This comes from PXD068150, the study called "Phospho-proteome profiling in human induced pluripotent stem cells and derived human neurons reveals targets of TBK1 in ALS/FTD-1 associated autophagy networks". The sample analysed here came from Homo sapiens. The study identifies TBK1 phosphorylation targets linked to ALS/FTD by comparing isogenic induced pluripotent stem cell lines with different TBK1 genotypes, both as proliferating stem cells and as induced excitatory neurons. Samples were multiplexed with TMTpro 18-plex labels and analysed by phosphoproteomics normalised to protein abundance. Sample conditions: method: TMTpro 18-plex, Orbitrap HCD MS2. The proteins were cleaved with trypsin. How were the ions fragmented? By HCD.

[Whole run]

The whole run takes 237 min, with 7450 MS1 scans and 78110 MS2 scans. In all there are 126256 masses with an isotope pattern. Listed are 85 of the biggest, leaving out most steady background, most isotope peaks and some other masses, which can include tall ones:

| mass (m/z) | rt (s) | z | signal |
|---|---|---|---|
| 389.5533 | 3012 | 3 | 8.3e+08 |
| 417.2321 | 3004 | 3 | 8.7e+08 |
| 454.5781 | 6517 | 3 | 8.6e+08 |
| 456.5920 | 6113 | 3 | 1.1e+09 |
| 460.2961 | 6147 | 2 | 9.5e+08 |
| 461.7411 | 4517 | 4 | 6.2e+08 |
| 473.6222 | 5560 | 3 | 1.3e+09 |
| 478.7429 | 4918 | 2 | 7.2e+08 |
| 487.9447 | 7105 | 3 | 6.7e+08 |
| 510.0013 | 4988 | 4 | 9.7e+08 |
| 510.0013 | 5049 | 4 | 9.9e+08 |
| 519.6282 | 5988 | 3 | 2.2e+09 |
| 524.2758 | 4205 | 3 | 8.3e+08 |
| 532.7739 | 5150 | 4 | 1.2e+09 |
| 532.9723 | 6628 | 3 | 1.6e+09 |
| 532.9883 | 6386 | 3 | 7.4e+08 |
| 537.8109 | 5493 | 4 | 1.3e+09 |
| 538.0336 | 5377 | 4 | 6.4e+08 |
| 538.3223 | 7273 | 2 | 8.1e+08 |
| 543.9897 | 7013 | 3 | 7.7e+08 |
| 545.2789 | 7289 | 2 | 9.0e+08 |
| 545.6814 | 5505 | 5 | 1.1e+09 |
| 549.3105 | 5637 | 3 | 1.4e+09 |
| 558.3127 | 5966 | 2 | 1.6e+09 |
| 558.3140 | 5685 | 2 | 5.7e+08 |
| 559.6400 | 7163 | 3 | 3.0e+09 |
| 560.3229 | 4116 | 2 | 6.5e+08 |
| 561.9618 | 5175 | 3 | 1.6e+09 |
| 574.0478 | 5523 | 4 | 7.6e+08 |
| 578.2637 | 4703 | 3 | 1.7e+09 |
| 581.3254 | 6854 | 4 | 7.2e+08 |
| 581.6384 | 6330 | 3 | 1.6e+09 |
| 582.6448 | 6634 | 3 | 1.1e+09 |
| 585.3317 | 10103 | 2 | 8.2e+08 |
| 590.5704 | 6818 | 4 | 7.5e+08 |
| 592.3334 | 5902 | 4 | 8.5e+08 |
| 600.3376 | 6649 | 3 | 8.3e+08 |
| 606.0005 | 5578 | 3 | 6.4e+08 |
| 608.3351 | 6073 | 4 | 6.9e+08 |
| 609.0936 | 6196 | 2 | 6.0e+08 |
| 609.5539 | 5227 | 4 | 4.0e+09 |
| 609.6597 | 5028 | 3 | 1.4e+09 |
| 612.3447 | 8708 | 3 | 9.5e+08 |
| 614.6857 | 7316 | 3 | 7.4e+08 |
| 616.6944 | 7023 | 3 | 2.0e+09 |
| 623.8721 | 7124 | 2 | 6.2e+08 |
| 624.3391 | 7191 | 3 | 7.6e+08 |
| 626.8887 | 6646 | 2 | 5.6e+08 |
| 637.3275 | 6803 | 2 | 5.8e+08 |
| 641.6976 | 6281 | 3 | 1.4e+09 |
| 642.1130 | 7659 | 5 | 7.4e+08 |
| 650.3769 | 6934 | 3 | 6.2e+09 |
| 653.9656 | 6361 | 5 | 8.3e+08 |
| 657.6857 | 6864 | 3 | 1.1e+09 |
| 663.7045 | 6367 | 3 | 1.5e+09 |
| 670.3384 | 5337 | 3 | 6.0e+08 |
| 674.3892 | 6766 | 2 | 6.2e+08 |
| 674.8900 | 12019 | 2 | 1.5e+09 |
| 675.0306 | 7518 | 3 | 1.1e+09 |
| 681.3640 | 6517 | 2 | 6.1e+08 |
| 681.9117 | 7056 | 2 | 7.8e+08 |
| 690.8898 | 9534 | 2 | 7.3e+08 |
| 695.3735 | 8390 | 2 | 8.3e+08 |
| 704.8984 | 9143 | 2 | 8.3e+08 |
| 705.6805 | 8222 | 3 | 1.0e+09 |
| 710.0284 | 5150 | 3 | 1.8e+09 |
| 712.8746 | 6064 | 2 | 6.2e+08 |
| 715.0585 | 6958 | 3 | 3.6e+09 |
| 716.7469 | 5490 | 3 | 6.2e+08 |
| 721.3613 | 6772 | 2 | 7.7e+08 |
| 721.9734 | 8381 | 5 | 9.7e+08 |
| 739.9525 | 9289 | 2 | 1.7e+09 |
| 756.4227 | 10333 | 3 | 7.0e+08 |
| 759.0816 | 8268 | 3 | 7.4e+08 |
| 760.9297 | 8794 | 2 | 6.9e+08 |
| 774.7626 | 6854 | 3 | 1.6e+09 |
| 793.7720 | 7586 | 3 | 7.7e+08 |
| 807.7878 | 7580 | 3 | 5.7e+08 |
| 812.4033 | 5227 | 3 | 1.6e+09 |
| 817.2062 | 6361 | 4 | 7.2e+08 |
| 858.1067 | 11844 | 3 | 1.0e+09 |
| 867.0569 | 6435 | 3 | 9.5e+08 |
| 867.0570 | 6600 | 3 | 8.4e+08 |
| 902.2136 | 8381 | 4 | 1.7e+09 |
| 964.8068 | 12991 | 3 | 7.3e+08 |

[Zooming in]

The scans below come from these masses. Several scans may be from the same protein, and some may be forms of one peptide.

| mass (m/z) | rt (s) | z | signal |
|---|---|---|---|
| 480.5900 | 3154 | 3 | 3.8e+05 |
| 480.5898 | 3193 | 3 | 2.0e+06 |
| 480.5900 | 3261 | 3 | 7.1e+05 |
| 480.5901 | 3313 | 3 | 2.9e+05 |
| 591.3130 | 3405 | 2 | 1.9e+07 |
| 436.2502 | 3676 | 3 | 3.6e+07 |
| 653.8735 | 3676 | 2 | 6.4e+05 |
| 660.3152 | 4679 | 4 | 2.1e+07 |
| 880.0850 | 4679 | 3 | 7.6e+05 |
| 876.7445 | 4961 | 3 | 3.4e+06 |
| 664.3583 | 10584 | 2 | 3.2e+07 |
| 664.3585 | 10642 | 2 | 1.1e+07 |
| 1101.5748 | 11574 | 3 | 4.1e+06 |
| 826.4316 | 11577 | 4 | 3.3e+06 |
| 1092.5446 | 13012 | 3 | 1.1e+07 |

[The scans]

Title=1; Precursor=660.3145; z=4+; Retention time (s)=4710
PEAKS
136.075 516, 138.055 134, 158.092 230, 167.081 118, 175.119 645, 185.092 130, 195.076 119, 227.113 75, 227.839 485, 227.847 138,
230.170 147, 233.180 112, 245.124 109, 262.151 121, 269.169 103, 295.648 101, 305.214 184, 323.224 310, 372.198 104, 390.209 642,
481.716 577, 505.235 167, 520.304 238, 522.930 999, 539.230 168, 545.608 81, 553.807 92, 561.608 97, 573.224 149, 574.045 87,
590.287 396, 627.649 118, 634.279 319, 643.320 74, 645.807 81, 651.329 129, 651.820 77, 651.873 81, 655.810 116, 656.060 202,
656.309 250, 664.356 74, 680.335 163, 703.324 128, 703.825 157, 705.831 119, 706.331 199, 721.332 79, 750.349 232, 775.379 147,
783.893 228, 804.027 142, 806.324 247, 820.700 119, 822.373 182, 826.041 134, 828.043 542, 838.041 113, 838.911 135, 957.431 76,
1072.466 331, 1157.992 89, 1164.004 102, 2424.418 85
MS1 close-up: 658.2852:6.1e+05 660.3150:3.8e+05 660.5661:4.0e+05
Possible sequences:
#1 [TMTpro]-TNC[Carbamidomethyl]YNN[Deamidated]GK[TMTpro]DRGDEDQSR | 95%
Source protein: DNA (cytosine-5)-methyltransferase 3B (DNMT3B, Q9UBC3)
Peaks accounted for:
* 522.93 = y11+++
* 175.12 = y1
* 390.21 = y3
* 481.72 = y8++
* 136.08 = imm Y
* 1072.47 = b6
* 634.28 = y5
* 656.31 = precursor-NH3++++ isotope
* 806.32 = y7
* 520.30 = b2
* 750.35 = b14+++
* 158.09 = y1-NH3
* 783.89 = y11++
* 656.06 = precursor-NH3++++
* 305.21 = whole tag
* 539.23 = y9++
* 505.24 = y4
* 680.34 = b3
* 775.38 = y11-NH3++
* 838.91 = b9++
* 262.15 = y2
* 655.81 = precursor-H2O++++
* 245.12 = y2-NH3
* 372.20 = y3-H2O
* 957.43 = b5

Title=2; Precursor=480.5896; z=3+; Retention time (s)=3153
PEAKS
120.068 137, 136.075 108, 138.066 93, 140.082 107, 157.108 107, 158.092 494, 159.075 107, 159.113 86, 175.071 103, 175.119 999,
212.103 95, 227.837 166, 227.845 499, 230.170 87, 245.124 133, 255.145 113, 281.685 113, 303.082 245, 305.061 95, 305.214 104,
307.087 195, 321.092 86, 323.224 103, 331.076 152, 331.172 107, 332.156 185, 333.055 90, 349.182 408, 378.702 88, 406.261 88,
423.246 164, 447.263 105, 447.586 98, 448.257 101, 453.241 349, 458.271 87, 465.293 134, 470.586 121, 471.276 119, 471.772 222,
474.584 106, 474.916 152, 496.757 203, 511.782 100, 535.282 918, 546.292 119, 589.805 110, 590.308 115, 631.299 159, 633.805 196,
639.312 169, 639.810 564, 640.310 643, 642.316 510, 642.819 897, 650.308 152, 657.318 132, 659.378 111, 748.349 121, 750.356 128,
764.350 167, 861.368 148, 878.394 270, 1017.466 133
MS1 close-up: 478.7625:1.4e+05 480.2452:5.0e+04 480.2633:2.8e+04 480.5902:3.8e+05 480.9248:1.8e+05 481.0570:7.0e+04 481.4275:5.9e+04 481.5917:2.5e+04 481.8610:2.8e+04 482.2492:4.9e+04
Possible sequences:
#1 [TMTpro]-TRNNN[Deamidated]SVSSR | 99%
Source protein: DNA (cytosine-5)-methyltransferase 3B (DNMT3B, Q9UBC3)
Peaks accounted for:
* 175.12 = y1
* 535.28 = y5
* 158.09 = y1-NH3
* 349.18 = y3
* 453.24 = b5++
* 878.39 = y8
* 496.76 = b6++
* 332.16 = y3-NH3
* 764.35 = y7
* 474.92 = precursor-NH3+++
* 650.31 = y6
* 861.37 = y8-NH3
* 245.12 = y2-NH3
* 1017.47 = y9-NH3
* 546.29 = b7++
* 590.31 = b8++ isotope
* 281.69 = b2++
* 659.38 = b3-NH3
* 589.81 = b8++
* 157.11 = y1-H2O
* 331.17 = y3-H2O
* 474.58 = precursor-H2O+++
* 305.21 = whole tag
* 175.07 = int(SS)
* 406.26 = b1

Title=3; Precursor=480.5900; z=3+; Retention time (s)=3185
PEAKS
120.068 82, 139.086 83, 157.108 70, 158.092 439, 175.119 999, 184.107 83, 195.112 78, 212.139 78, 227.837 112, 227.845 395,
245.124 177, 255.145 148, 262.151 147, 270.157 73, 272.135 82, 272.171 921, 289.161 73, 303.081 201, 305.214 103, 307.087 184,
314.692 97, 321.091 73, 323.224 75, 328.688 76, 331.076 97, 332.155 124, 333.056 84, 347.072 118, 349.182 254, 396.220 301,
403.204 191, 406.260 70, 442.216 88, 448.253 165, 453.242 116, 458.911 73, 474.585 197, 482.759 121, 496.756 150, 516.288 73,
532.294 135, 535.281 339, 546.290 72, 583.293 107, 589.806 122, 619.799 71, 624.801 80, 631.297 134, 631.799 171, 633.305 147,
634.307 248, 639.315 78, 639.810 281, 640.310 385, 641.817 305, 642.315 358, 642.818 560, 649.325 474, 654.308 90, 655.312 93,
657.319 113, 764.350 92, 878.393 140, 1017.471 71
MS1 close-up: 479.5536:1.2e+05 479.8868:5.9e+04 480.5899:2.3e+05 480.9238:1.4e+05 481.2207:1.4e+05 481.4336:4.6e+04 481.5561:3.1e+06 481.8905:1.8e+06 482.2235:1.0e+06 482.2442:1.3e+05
Same precursor as scan 2. A modification may sit on another residue here, which would move the fragments between the two sites. The peaks in common include that scan's b6++, b7++, b8++, y1, y3, y5, y7 and y8.
Possible sequences:
#1 [TMTpro]-TRNN[Deamidated]NSVSSR | 95%
Source protein: DNA (cytosine-5)-methyltransferase 3B (DNMT3B, Q9UBC3)
Peaks accounted for:
* 175.12 = y1
* 649.33 = y6
* 158.09 = y1-NH3
* 535.28 = y5
* 396.22 = b4++
* 349.18 = y3
* 474.59 = precursor-H2O+++
* 245.12 = y2-NH3
* 448.25 = y4
* 496.76 = b6++
* 262.15 = y2
* 878.39 = y8
* 332.16 = y3-NH3
* 589.81 = b8++
* 453.24 = b5++
* 305.21 = whole tag
* 764.35 = y7
* 546.29 = b7++
* 1017.47 = y9-NH3
* 157.11 = y1-H2O
* 406.26 = b1

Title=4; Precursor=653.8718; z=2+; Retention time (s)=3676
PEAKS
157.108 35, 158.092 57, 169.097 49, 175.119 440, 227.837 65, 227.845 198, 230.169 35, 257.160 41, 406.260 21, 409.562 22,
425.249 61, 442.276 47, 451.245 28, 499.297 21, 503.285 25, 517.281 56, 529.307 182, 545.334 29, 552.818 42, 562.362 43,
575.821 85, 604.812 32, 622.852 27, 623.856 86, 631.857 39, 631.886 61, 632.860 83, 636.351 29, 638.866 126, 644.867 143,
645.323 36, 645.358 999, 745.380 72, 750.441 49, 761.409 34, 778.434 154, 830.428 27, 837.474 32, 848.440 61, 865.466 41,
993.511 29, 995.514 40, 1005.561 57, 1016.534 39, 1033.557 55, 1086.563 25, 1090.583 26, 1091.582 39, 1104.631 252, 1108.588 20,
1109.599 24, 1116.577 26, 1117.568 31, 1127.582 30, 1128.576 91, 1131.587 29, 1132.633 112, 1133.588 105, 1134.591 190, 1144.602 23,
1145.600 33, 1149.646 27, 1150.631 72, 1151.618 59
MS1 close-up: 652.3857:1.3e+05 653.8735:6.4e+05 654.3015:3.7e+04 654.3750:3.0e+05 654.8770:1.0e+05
Possible sequences:
#1 [TMTpro]-TRSESPAVR | 99%
Source protein: DNA (cytosine-5)-methyltransferase 3B (DNMT3B, Q9UBC3)
Peaks accounted for:
* 645.36 = precursor-NH3++
* 175.12 = y1
* 1104.63 = a8
* 529.31 = y5
* 778.43 = b4
* 644.87 = precursor-H2O++
* 1132.63 = b8
* 745.38 = y7
* 848.44 = b5-NH3
* 425.25 = y4-NH3
* 1005.56 = a7
* 158.09 = y1-NH3
* 517.28 = b7++
* 1033.56 = b7
* 750.44 = a4
* 169.10 = int(PA)
* 442.28 = y4
* 562.36 = b2
* 257.16 = y2-NH3
* 865.47 = b5
* 1016.53 = b7-NH3
* 157.11 = y1-H2O
* 761.41 = b4-NH3
* 837.47 = a5
* 545.33 = b2-NH3
* 451.25 = y8++
* 406.26 = b1

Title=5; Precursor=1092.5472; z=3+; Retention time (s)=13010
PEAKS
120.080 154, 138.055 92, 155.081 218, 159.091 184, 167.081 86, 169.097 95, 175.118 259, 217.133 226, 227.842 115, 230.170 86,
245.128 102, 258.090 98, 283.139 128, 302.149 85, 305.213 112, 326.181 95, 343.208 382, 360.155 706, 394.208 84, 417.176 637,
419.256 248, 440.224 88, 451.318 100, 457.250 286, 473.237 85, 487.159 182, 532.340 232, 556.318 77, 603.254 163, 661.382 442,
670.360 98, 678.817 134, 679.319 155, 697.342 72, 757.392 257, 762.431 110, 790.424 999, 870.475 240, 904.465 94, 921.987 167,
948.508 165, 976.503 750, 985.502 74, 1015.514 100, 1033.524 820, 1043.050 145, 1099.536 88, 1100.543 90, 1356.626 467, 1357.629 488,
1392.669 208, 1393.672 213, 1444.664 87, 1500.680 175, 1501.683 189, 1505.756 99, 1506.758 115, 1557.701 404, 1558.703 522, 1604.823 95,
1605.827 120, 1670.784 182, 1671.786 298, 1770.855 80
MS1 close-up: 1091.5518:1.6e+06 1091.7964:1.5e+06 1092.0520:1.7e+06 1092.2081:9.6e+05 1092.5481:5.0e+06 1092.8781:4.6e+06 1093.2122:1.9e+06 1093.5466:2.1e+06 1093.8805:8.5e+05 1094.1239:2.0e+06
Possible sequences:
#1 [TMTpro]-NIEEWGPFDLVIGGSPC[Carbamidomethyl]NDLSNVNPAR isolated at M+1 | 99%
Source protein: DNA (cytosine-5)-methyltransferase 3B (DNMT3B, Q9UBC3)
Peaks accounted for:
* 790.42 = b4
* 1033.52 = b6
* 976.50 = b5
* 360.16 = int(PFD)
* 417.18 = int(GPFD)
* 1558.70 = y15 isotope
* 1357.63 = y12 isotope
* 1356.63 = y12
* 661.38 = b3
* 1557.70 = y15
* 343.21 = y3
* 1671.79 = y16 isotope
* 457.25 = y4
* 175.12 = y1
* 757.39 = y7
* 419.26 = b1
* 870.48 = y8
* 532.34 = b2
* 217.13 = int(PF-CO)
* 155.08 = int(GP)
* 1393.67 = b9 isotope
* 1392.67 = b9
* 1501.68 = y14 isotope
* 159.09 = imm W
* 487.16 = int(PC[Carbamidomethyl]ND)
* 1670.78 = y16
* 1500.68 = y14
* 948.51 = a5
* 679.32 = y12++ isotope
* 120.08 = imm F
* 678.82 = y12++
* 283.14 = int(NPA)
* 1605.83 = b11 isotope
* 1506.76 = b10 isotope
* 305.21 = whole tag
* 762.43 = a4
* 245.13 = int(PF)
* 1015.51 = b6-H2O
* 1505.76 = b10
* 670.36 = y6
* 258.09 = int(PC[Carbamidomethyl])
* 1604.82 = b11
* 326.18 = y3-NH3
* 169.10 = int(PA)
* 1100.54 = y10 isotope
* 1099.54 = y10
* 440.22 = y4-NH3
* 302.15 = int(GPF)
* 473.24 = int(PFDL)
* 556.32 = y5
* 985.50 = y9

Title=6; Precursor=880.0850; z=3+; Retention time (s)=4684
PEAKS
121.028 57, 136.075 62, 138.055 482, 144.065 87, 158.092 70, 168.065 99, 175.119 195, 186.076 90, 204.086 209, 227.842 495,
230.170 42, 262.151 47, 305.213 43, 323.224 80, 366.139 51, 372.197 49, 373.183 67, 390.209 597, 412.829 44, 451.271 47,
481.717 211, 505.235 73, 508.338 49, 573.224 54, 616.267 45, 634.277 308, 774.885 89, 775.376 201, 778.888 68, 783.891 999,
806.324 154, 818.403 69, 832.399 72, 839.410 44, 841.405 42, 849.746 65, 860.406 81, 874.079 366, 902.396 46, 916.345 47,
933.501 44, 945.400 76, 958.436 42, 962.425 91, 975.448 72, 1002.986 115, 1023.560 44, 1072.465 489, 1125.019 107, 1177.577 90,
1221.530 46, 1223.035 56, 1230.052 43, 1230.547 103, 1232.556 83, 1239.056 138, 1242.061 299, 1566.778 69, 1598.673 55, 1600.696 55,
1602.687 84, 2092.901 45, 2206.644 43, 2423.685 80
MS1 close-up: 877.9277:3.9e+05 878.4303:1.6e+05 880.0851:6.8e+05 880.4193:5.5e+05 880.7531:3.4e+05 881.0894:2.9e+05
The same neutral mass as scan 1, at another charge and at about the same time. Recurring here: that scan's y1, y2, y3, y4, y5, y7, y8++ and y11++.
Possible sequences:
#1 [TMTpro]-TNC[Carbamidomethyl]YNN[Deamidated]GK[TMTpro]DRGDEDQSR | 99%
Source protein: DNA (cytosine-5)-methyltransferase 3B (DNMT3B, Q9UBC3)
Peaks accounted for:
* 783.89 = y11++
* 390.21 = y3
* 1072.47 = b6
* 874.08 = precursor-H2O+++
* 634.28 = y5
* 481.72 = y8++
* 775.38 = y11-NH3++
* 175.12 = y1
* 806.32 = y7
* 1002.99 = b12++
* 1125.02 = b14++
* 962.43 = y8
* 774.89 = y11-H2O++
* 1232.56 = b16++
* 945.40 = y8-NH3
* 505.24 = y4
* 832.40 = y12-H2O++
* 158.09 = y1-NH3
* 1566.78 = y11
* 373.18 = y3-NH3
* 136.08 = imm Y
* 372.20 = y3-H2O
* 262.15 = y2
* 616.27 = y5-H2O
* 305.21 = whole tag
* 841.41 = y12++

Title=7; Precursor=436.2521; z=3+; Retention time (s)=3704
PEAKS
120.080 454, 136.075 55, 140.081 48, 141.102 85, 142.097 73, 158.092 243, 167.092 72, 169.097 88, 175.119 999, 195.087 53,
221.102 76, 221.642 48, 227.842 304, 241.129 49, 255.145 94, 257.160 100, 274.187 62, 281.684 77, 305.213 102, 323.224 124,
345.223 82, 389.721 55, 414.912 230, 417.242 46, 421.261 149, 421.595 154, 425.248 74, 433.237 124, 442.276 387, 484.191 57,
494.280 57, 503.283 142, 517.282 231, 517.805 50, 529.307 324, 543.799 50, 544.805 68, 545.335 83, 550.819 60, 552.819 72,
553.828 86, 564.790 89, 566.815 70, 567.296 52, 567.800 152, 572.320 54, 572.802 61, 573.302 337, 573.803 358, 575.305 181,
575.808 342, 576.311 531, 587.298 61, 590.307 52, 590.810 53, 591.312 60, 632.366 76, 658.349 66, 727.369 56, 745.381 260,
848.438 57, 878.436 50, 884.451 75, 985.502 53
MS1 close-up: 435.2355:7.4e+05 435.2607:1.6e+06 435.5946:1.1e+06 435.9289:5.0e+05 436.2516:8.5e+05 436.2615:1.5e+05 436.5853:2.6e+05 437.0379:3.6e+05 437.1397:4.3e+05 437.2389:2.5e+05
Same neutral mass as scan 4, at another charge and at about the same time. The peaks in common include scan 4's b7++, y1, y4, y5 and y7.
Possible sequences:
#1 [TMTpro]-TRSESPAVR | 99%
Source protein: DNA (cytosine-5)-methyltransferase 3B (DNMT3B, Q9UBC3)
Peaks accounted for:
* 175.12 = y1
* 442.28 = y4
* 529.31 = y5
* 745.38 = y7
* 158.09 = y1-NH3
* 517.28 = b7++
* 433.24 = b5++
* 305.21 = whole tag
* 257.16 = y2-NH3
* 545.34 = b2-NH3
* 345.22 = y3
* 281.68 = b2++
* 632.37 = b3-NH3
* 884.45 = y8-NH3
* 425.25 = y4-NH3
* 566.82 = b8++
* 658.35 = y6
* 274.19 = y2
* 848.44 = b5-NH3
* 727.37 = y7-H2O
* 389.72 = b4++
* 221.64 = y4++

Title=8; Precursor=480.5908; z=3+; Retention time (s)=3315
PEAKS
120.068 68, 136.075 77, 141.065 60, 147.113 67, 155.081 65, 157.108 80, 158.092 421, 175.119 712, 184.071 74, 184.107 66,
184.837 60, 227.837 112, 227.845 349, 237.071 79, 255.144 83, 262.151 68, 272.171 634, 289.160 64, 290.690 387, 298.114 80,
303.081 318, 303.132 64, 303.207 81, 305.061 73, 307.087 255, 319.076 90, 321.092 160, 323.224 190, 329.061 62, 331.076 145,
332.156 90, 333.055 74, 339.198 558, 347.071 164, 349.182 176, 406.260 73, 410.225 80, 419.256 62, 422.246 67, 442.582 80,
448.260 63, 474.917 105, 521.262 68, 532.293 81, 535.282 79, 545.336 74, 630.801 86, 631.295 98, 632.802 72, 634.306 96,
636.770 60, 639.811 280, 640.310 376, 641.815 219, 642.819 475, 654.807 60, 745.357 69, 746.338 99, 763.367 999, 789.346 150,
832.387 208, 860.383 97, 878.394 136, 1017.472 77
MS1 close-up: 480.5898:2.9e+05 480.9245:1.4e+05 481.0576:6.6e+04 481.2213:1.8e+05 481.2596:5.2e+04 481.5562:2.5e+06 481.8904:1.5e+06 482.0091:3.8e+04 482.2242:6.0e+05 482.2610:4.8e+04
Same precursor as scan 3, but 2 min later. A modification may sit on another residue here, which would move the fragments between the two sites. Shared peaks include scan 3's b1, y1, y2, y3, y5 and y8.
Possible sequences:
#1 [TMTpro]-TRN[Deamidated]NNSVSSR | 99%
Source protein: DNA (cytosine-5)-methyltransferase 3B (DNMT3B, Q9UBC3)
Peaks accounted for:
* 763.37 = y7
* 175.12 = y1
* 339.20 = b3++
* 158.09 = y1-NH3
* 349.18 = y3
* 878.39 = y8
* 474.92 = precursor-NH3+++
* 746.34 = y7-NH3
* 860.38 = y8-H2O
* 332.16 = y3-NH3
* 157.11 = y1-H2O
* 535.28 = y5
* 1017.47 = y9-NH3
* 545.34 = b2-NH3
* 406.26 = b1
* 745.36 = y7-H2O
* 262.15 = y2

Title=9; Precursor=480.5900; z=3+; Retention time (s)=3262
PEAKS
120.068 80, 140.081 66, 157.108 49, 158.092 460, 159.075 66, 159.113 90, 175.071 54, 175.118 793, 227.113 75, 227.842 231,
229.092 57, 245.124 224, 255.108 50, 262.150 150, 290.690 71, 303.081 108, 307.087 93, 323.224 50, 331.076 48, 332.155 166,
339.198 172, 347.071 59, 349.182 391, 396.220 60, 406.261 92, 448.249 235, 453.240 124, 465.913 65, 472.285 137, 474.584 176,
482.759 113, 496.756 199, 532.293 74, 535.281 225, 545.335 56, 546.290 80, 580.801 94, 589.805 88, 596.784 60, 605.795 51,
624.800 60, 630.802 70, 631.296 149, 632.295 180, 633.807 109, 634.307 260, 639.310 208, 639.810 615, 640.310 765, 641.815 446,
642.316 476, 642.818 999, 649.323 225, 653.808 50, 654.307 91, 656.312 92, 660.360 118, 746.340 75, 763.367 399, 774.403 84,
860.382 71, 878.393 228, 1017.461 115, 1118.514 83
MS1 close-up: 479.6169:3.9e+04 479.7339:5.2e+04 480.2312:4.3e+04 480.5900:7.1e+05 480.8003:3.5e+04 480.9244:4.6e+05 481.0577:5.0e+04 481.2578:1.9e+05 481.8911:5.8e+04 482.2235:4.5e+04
Same precursor as scan 3. A modification may sit on another residue here, which would move the fragments between the two sites. The peaks in common include that scan's b8++, y1, y2, y3, y4, y5, y6 and y8.
Possible sequences:
#1 [TMTpro]-TRN[Deamidated]NNSVSSR | 99%
Source protein: DNA (cytosine-5)-methyltransferase 3B (DNMT3B, Q9UBC3)
Peaks accounted for:
* 175.12 = y1
* 158.09 = y1-NH3
* 763.37 = y7
* 349.18 = y3
* 448.25 = y4
* 878.39 = y8
* 649.32 = y6
* 535.28 = y5
* 245.12 = y2-NH3
* 496.76 = b6++
* 632.30 = y6-NH3
* 474.58 = precursor-H2O+++
* 339.20 = b3++
* 332.16 = y3-NH3
* 262.15 = y2
* 453.24 = b5++
* 660.36 = b3-NH3
* 1017.46 = y9-NH3
* 580.80 = b8-H2O++
* 406.26 = b1
* 589.81 = b8++
* 774.40 = b4-NH3
* 546.29 = b7++
* 746.34 = y7-NH3
* 860.38 = y8-H2O
* 396.22 = b4++
* 229.09 = int(NN)
* 545.34 = b2-NH3
* 175.07 = int(SS)
* 157.11 = y1-H2O

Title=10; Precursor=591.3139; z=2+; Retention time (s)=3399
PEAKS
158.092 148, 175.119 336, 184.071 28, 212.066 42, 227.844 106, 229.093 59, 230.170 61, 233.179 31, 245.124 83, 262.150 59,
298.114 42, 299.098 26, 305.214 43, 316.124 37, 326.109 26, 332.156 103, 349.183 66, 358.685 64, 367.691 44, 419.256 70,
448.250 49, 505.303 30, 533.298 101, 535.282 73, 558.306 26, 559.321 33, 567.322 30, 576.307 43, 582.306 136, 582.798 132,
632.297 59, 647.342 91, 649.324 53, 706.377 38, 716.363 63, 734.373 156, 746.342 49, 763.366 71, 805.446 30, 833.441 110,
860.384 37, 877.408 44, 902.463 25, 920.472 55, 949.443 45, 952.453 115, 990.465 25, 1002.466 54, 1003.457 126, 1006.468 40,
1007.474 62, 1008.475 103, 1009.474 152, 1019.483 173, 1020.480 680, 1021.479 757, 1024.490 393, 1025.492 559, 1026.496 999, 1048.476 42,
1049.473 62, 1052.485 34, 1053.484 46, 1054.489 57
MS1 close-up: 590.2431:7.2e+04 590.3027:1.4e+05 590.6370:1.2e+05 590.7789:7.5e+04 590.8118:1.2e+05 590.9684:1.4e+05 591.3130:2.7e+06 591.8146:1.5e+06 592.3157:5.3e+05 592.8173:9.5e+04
Compared with scan 2, the neutral mass is about 258.13 Da lighter. Shared peaks include scan 2's y1, y3 and y5.
Possible sequences:
#1 [TMTpro]-NNNSVSSR | 99%
Source protein: DNA (cytosine-5)-methyltransferase 3B (DNMT3B, Q9UBC3)
Peaks accounted for:
* 175.12 = y1
* 734.37 = b4
* 158.09 = y1-NH3
* 582.31 = precursor-H2O++
* 582.80 = precursor-NH3++
* 833.44 = b5
* 332.16 = y3-NH3
* 533.30 = b2
* 647.34 = b3
* 245.12 = y2-NH3
* 535.28 = y5
* 763.37 = y7
* 419.26 = b1
* 349.18 = y3
* 716.36 = b4-H2O
* 262.15 = y2
* 632.30 = y6-NH3
* 920.47 = b6
* 649.32 = y6
* 448.25 = y4
* 746.34 = y7-NH3
* 305.21 = whole tag
* 298.11 = int(NNS-H2O)
* 706.38 = a4
* 316.12 = int(NNS)
* 805.45 = a5
* 505.30 = a2
* 902.46 = b6-H2O

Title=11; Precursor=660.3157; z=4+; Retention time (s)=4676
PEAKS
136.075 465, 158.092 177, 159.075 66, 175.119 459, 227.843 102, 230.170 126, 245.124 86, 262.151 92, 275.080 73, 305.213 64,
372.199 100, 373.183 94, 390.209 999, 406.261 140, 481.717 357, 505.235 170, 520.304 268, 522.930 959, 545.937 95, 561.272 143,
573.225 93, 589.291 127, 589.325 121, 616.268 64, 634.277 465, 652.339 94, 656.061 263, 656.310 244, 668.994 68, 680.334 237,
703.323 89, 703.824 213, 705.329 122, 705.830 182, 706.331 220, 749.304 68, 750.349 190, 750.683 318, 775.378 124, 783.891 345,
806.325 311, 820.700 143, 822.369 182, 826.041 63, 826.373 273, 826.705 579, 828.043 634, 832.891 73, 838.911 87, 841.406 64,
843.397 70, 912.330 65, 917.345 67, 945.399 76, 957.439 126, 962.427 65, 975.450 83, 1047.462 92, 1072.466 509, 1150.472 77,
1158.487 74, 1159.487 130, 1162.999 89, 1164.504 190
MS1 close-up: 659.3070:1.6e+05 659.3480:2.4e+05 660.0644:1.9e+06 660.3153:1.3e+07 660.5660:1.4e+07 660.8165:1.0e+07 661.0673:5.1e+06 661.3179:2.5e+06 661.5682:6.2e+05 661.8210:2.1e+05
Same neutral mass as scan 6, in a different charge state and at about the same time. The peaks in common include that scan's y3, y4, y5, y7, y8, y8++, y11++ and y12++.
Possible sequences:
#1 [TMTpro]-TNC[Carbamidomethyl]YNN[Deamidated]GK[TMTpro]DRGDEDQSR | 99%
Source protein: DNA (cytosine-5)-methyltransferase 3B (DNMT3B, Q9UBC3)
Peaks accounted for:
* 390.21 = y3
* 522.93 = y11+++
* 1072.47 = b6
* 136.08 = imm Y
* 634.28 = y5
* 175.12 = y1
* 481.72 = y8++
* 783.89 = y11++
* 750.68 = b14+++ isotope
* 806.33 = y7
* 826.37 = b4-NH3
* 520.30 = b2
* 656.06 = precursor-NH3++++
* 656.31 = precursor-NH3++++ isotope
* 680.33 = b3
* 750.35 = b14+++
* 158.09 = y1-NH3
* 505.24 = y4
* 561.27 = y12+++
* 406.26 = b1
* 957.44 = b5
* 775.38 = y11-NH3++
* 372.20 = y3-H2O
* 652.34 = a3
* 373.18 = y3-NH3
* 262.15 = y2
* 838.91 = b9++
* 245.12 = y2-NH3
* 945.40 = y8-NH3
* 832.89 = y12-NH3++
* 275.08 = int(NC[Carbamidomethyl])
* 843.40 = b4
* 749.30 = y6
* 668.99 = b12+++
* 962.43 = y8
* 841.41 = y12++
* 616.27 = y5-H2O
* 305.21 = whole tag

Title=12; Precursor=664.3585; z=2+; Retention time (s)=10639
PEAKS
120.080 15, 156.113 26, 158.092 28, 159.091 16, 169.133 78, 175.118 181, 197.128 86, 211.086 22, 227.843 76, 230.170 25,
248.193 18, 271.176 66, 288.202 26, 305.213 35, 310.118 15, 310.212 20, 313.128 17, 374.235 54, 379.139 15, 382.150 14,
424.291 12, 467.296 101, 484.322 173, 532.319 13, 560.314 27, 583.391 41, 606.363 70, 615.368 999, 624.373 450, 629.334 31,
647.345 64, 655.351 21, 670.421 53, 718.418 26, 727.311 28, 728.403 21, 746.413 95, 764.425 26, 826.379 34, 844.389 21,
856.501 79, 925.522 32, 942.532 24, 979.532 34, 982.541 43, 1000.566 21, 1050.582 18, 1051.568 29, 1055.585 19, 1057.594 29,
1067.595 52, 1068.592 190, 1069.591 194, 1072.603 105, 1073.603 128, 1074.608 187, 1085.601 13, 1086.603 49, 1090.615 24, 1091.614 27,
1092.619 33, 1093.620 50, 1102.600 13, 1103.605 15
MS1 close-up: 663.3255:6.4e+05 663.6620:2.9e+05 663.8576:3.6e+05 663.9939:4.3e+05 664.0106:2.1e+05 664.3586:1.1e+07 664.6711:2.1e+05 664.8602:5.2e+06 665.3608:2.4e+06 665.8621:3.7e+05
Possible sequences:
#1 [TMTpro]-S[Phospho]WSVPVIR | 99%
Source protein: DNA (cytosine-5)-methyltransferase 3B (DNMT3B, Q9UBC3) (or a close relative)
Peaks accounted for:
* 615.37 = precursor-H3PO4++
* 175.12 = y1
* 484.32 = y4
* 467.30 = y4-NH3
* 746.41 = b4-H3PO4
* 197.13 = int(VP)
* 856.50 = y7
* 169.13 = int(VP-CO)
* 271.18 = y2-NH3
* 647.35 = b3-H3PO4
* 670.42 = y6
* 583.39 = y5
* 305.21 = whole tag
* 826.38 = b4-H2O
* 727.31 = b3-H2O
* 158.09 = y1-NH3
* 560.31 = b2-H3PO4
* 288.20 = y2
* 942.53 = b6-H3PO4
* 655.35 = precursor-H2O++
* 844.39 = b4
* 310.21 = int(PVI)
* 159.09 = imm W

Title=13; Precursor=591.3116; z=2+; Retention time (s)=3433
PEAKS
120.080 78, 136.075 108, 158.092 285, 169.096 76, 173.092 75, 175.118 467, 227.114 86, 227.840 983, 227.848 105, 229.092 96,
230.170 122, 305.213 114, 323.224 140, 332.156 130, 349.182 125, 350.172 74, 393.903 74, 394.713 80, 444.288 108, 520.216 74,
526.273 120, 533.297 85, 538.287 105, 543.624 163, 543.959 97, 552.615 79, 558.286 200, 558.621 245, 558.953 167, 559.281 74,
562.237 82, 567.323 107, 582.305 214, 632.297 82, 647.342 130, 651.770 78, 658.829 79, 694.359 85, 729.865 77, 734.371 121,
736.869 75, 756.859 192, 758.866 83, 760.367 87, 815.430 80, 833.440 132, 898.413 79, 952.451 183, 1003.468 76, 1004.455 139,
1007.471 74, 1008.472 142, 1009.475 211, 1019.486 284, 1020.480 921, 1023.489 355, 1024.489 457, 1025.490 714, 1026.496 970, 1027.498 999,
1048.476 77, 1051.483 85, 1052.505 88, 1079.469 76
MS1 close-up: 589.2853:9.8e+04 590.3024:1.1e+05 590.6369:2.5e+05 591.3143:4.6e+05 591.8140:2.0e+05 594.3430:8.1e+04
The same precursor as scan 10. Shared peaks include scan 10's b2, b3, b4, b5, y1 and y3.
Possible sequences:
#1 [TMTpro]-NNNSVSSR | 90%
Source protein: DNA (cytosine-5)-methyltransferase 3B (DNMT3B, Q9UBC3)
Peaks accounted for:
* 175.12 = y1
* 158.09 = y1-NH3
* 582.31 = precursor-H2O++
* 833.44 = b5
* 647.34 = b3
* 332.16 = y3-NH3
* 349.18 = y3
* 734.37 = b4
* 305.21 = whole tag
* 533.30 = b2
* 632.30 = y6-NH3
* 815.43 = b5-H2O

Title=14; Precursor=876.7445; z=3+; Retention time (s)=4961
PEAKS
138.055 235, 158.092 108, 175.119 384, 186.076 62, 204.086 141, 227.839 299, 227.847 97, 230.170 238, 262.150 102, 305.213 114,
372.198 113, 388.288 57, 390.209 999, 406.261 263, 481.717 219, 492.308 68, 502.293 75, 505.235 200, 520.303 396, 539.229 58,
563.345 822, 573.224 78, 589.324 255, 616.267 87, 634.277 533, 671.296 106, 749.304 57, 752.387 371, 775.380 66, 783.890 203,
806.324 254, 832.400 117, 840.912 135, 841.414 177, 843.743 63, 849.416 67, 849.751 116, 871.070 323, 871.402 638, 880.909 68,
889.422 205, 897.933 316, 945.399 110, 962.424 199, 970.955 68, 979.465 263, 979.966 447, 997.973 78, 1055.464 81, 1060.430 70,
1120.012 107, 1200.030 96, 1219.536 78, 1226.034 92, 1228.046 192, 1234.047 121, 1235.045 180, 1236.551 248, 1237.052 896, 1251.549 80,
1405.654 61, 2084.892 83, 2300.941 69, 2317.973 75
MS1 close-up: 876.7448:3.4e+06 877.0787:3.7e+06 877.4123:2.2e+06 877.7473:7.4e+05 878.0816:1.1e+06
Relative to scan 1, this peptide measures about 10.02 Da lighter. Shared peaks include scan 1's y2, y3, y4, y5, y7, y8++, y9++ and y11++.
Possible sequences:
#1 [TMTpro]-TNC[Trioxidation]YNNGK[TMTpro]DRGDEDQSR | 90%
Source protein: DNA (cytosine-5)-methyltransferase 3B (DNMT3B, Q9UBC3)
Peaks accounted for:
* 390.21 = y3
* 871.40 = precursor-NH3+++ isotope
* 634.28 = y5
* 979.97 = y14++ isotope
* 520.30 = b2
* 175.12 = y1
* 871.07 = precursor-NH3+++
* 897.93 = y13++
* 406.26 = b1
* 979.47 = y14++
* 806.32 = y7
* 481.72 = y8++
* 889.42 = y13-NH3++
* 783.89 = y11++
* 505.24 = y4
* 962.42 = y8
* 841.41 = y12++ isotope
* 840.91 = y12++
* 832.40 = y12-NH3++
* 305.21 = whole tag
* 372.20 = y3-H2O
* 945.40 = y8-NH3
* 158.09 = y1-NH3
* 1120.01 = b14++
* 671.30 = b3
* 262.15 = y2
* 616.27 = y5-H2O
* 997.97 = b12++
* 502.29 = b2-H2O
* 1060.43 = y9-NH3
* 970.96 = y14-NH3++
* 492.31 = a2
* 775.38 = y11-NH3++
* 539.23 = y9++
* 749.30 = y6

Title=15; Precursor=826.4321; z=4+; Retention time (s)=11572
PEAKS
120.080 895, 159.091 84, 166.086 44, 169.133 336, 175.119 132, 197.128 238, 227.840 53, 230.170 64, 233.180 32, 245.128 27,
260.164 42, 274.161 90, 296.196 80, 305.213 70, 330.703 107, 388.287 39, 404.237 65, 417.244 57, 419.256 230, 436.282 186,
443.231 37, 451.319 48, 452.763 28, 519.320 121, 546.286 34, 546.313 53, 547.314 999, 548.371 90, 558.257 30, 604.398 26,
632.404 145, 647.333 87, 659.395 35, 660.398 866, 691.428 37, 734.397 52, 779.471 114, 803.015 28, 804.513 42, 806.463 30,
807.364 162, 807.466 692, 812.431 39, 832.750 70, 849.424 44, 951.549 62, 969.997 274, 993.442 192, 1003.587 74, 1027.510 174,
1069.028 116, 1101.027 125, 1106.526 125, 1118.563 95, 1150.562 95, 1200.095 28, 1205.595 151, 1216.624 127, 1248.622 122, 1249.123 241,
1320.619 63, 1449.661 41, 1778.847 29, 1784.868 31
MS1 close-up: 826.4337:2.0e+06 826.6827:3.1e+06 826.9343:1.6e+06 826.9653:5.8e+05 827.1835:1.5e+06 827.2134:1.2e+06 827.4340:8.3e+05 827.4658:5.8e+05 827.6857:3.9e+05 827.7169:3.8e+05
Possible sequences:
#1 [TMTpro]-NQLFPVVM[Oxidation]N[Deamidated]GK[TMTpro]EDVLWC[Carbamidomethyl]TELER | 99%
Source protein: DNA (cytosine-5)-methyltransferase 3B (DNMT3B, Q9UBC3)
Peaks accounted for:
* 547.31 = b2
* 120.08 = imm F
* 660.40 = b3
* 807.47 = b4
* 169.13 = int(PV-CO)
* 970.00 = y13++
* 1249.12 = y18++ isotope
* 197.13 = int(PV)
* 419.26 = b1
* 993.44 = y7
* 1027.51 = y14++
* 807.36 = y6
* 1205.60 = y9
* 632.40 = a3
* 175.12 = y1
* 1216.62 = y18-CH4SO++
* 1101.03 = y15++
* 1106.53 = y8
* 1248.62 = y18++
* 519.32 = a2
* 1069.03 = y15-CH4SO++
* 779.47 = a4
* 1150.56 = y16++
* 1118.56 = y16-CH4SO++
* 647.33 = y5
* 159.09 = imm W
* 296.20 = int(PVV)
* 1003.59 = b6
* 305.21 = whole tag
* 832.75 = y18+++
* 1320.62 = y10
* 417.24 = y3
* 734.40 = int(N[Deamidated]GK[TMTpro]E)
* 1449.66 = y11
* 443.23 = int(PVVM[Oxidation])
* 546.29 = y4
* 558.26 = int(PVVM[Oxidation]N[Deamidated])
* 1200.10 = y17++
* 245.13 = int(FP)

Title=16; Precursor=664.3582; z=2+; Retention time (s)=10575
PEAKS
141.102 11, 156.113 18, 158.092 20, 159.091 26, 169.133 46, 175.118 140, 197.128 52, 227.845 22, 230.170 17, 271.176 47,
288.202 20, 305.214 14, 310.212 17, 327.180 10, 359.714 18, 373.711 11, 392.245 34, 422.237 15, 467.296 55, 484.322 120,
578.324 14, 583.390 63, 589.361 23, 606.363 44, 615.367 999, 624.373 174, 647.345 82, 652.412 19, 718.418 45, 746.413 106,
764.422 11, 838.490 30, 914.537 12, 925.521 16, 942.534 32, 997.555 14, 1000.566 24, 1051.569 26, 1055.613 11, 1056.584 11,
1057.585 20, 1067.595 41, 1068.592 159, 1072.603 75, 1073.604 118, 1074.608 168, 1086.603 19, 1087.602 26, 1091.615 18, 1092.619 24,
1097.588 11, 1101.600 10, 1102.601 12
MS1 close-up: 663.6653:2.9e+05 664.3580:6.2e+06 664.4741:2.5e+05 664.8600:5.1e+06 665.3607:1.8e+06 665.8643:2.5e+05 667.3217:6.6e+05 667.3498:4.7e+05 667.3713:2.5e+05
The same precursor as scan 12. A modification may sit on another residue here, which would move the fragments between the two sites. Shared peaks include that scan's y1, y2, y4 and y5.
Possible sequences:
#1 [TMTpro]-SWS[Phospho]VPVIR | 99%
Source protein: DNA (cytosine-5)-methyltransferase 3B (DNMT3B, Q9UBC3) (or a close relative)
Peaks accounted for:
* 615.37 = precursor-H3PO4++
* 175.12 = y1
* 484.32 = y4
* 746.41 = b4-H3PO4
* 647.35 = b3-H3PO4
* 583.39 = y5
* 467.30 = y4-NH3
* 197.13 = int(VP)
* 271.18 = y2-NH3
* 169.13 = int(VP-CO)
* 392.25 = b1
* 942.53 = b6-H3PO4
* 838.49 = y7-H3PO4
* 159.09 = imm W
* 158.09 = y1-NH3
* 288.20 = y2
* 652.41 = y6-H3PO4
* 310.21 = int(PVI)
* 578.32 = b2
* 305.21 = whole tag
* 1055.61 = b7-H3PO4

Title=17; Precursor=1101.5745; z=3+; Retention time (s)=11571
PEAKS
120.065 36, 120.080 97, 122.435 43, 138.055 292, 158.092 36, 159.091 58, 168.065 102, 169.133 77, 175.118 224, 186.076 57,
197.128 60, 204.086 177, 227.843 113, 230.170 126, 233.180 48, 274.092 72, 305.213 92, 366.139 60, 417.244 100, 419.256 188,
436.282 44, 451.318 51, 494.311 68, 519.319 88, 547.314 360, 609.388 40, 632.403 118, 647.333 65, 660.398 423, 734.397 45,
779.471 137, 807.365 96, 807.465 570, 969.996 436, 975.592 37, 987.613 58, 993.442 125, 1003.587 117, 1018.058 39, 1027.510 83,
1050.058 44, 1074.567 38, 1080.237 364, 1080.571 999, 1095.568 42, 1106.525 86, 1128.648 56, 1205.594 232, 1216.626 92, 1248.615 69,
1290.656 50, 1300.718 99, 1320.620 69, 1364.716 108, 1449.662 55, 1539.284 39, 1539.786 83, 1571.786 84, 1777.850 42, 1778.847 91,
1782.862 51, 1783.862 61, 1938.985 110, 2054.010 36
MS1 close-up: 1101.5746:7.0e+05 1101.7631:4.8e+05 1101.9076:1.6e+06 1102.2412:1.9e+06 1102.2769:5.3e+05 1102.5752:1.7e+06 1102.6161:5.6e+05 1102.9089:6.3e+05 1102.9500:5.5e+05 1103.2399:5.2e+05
The same neutral mass as scan 15, in a different charge state and at about the same time. Recurring here: that scan's y7, y8, y9, y10, y11, y13++, y14++ and y18++.
Possible sequences:
#1 [TMTpro]-NQLFPVVM[Oxidation]N[Deamidated]GK[TMTpro]EDVLWC[Carbamidomethyl]TELER | 99%
Source protein: DNA (cytosine-5)-methyltransferase 3B (DNMT3B, Q9UBC3)
Peaks accounted for:
* 1080.57 = precursor-CH4SO+++ isotope
* 807.47 = b4
* 970.00 = y13++
* 660.40 = b3
* 1080.24 = precursor-CH4SO+++
* 547.31 = b2
* 1205.59 = y9
* 175.12 = y1
* 419.26 = b1
* 779.47 = a4
* 993.44 = y7
* 632.40 = a3
* 1003.59 = b6
* 1938.99 = y13
* 1364.72 = b9
* 417.24 = y3
* 1300.72 = b9-CH4SO
* 120.08 = imm F
* 807.37 = y6
* 305.21 = whole tag
* 1216.63 = y18-CH4SO++
* 519.32 = a2
* 1106.53 = y8
* 1027.51 = y14++
* 169.13 = int(PV-CO)
* 1320.62 = y10
* 1248.62 = y18++
* 647.33 = y5
* 197.13 = int(PV)
* 159.09 = imm W
* 1449.66 = y11
* 734.40 = int(N[Deamidated]GK[TMTpro]E)
* 1095.57 = precursor-H2O+++
* 975.59 = a6
* 2054.01 = y14
* 158.09 = y1-NH3

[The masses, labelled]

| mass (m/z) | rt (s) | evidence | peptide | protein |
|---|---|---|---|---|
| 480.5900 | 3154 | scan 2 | [TMTpro]-TRNNN[Deamidated]SVSSR | DNMT3B |
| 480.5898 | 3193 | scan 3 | [TMTpro]-TRNN[Deamidated]NSVSSR | DNMT3B |
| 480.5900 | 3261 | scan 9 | [TMTpro]-TRN[Deamidated]NNSVSSR | DNMT3B |
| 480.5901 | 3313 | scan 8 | [TMTpro]-TRN[Deamidated]NNSVSSR | DNMT3B |
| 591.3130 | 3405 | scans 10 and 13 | [TMTpro]-NNNSVSSR | DNMT3B |
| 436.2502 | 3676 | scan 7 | [TMTpro]-TRSESPAVR | DNMT3B |
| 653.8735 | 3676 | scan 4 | [TMTpro]-TRSESPAVR | DNMT3B |
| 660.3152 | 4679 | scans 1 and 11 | [TMTpro]-TNC[Carbamidomethyl]YNN[Deamidated]GK[TMTpro]DRGDEDQSR | DNMT3B |
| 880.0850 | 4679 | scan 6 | [TMTpro]-TNC[Carbamidomethyl]YNN[Deamidated]GK[TMTpro]DRGDEDQSR | DNMT3B |
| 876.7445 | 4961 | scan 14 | [TMTpro]-TNC[Trioxidation]YNNGK[TMTpro]DRGDEDQSR | DNMT3B |
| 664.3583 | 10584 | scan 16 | [TMTpro]-SWS[Phospho]VPVIR | DNMT3B (or a close relative) |
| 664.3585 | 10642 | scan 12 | [TMTpro]-S[Phospho]WSVPVIR | DNMT3B (or a close relative) |
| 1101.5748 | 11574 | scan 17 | [TMTpro]-NQLFPVVM[Oxidation]N[Deamidated]GK[TMTpro]EDVLWC[Carbamidomethyl]TELER | DNMT3B |
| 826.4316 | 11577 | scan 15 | [TMTpro]-NQLFPVVM[Oxidation]N[Deamidated]GK[TMTpro]EDVLWC[Carbamidomethyl]TELER | DNMT3B |
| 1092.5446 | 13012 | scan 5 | [TMTpro]-NIEEWGPFDLVIGGSPC[Carbamidomethyl]NDLSNVNPAR isolated at M+1 | DNMT3B |

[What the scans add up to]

- Scans 1, 2, 3, 4, 5, 6, 7, 8, 9, 10, 11, 12, 13, 14, 15, 16 and 17: 7 peptides of DNA (cytosine-5)-methyltransferase 3B (DNMT3B, Q9UBC3). These scans cover residues 96-114, 401-417, 635-661, 786-807 and 833-840 of its 853 residues. 1 of the peptides could also come from a close relative.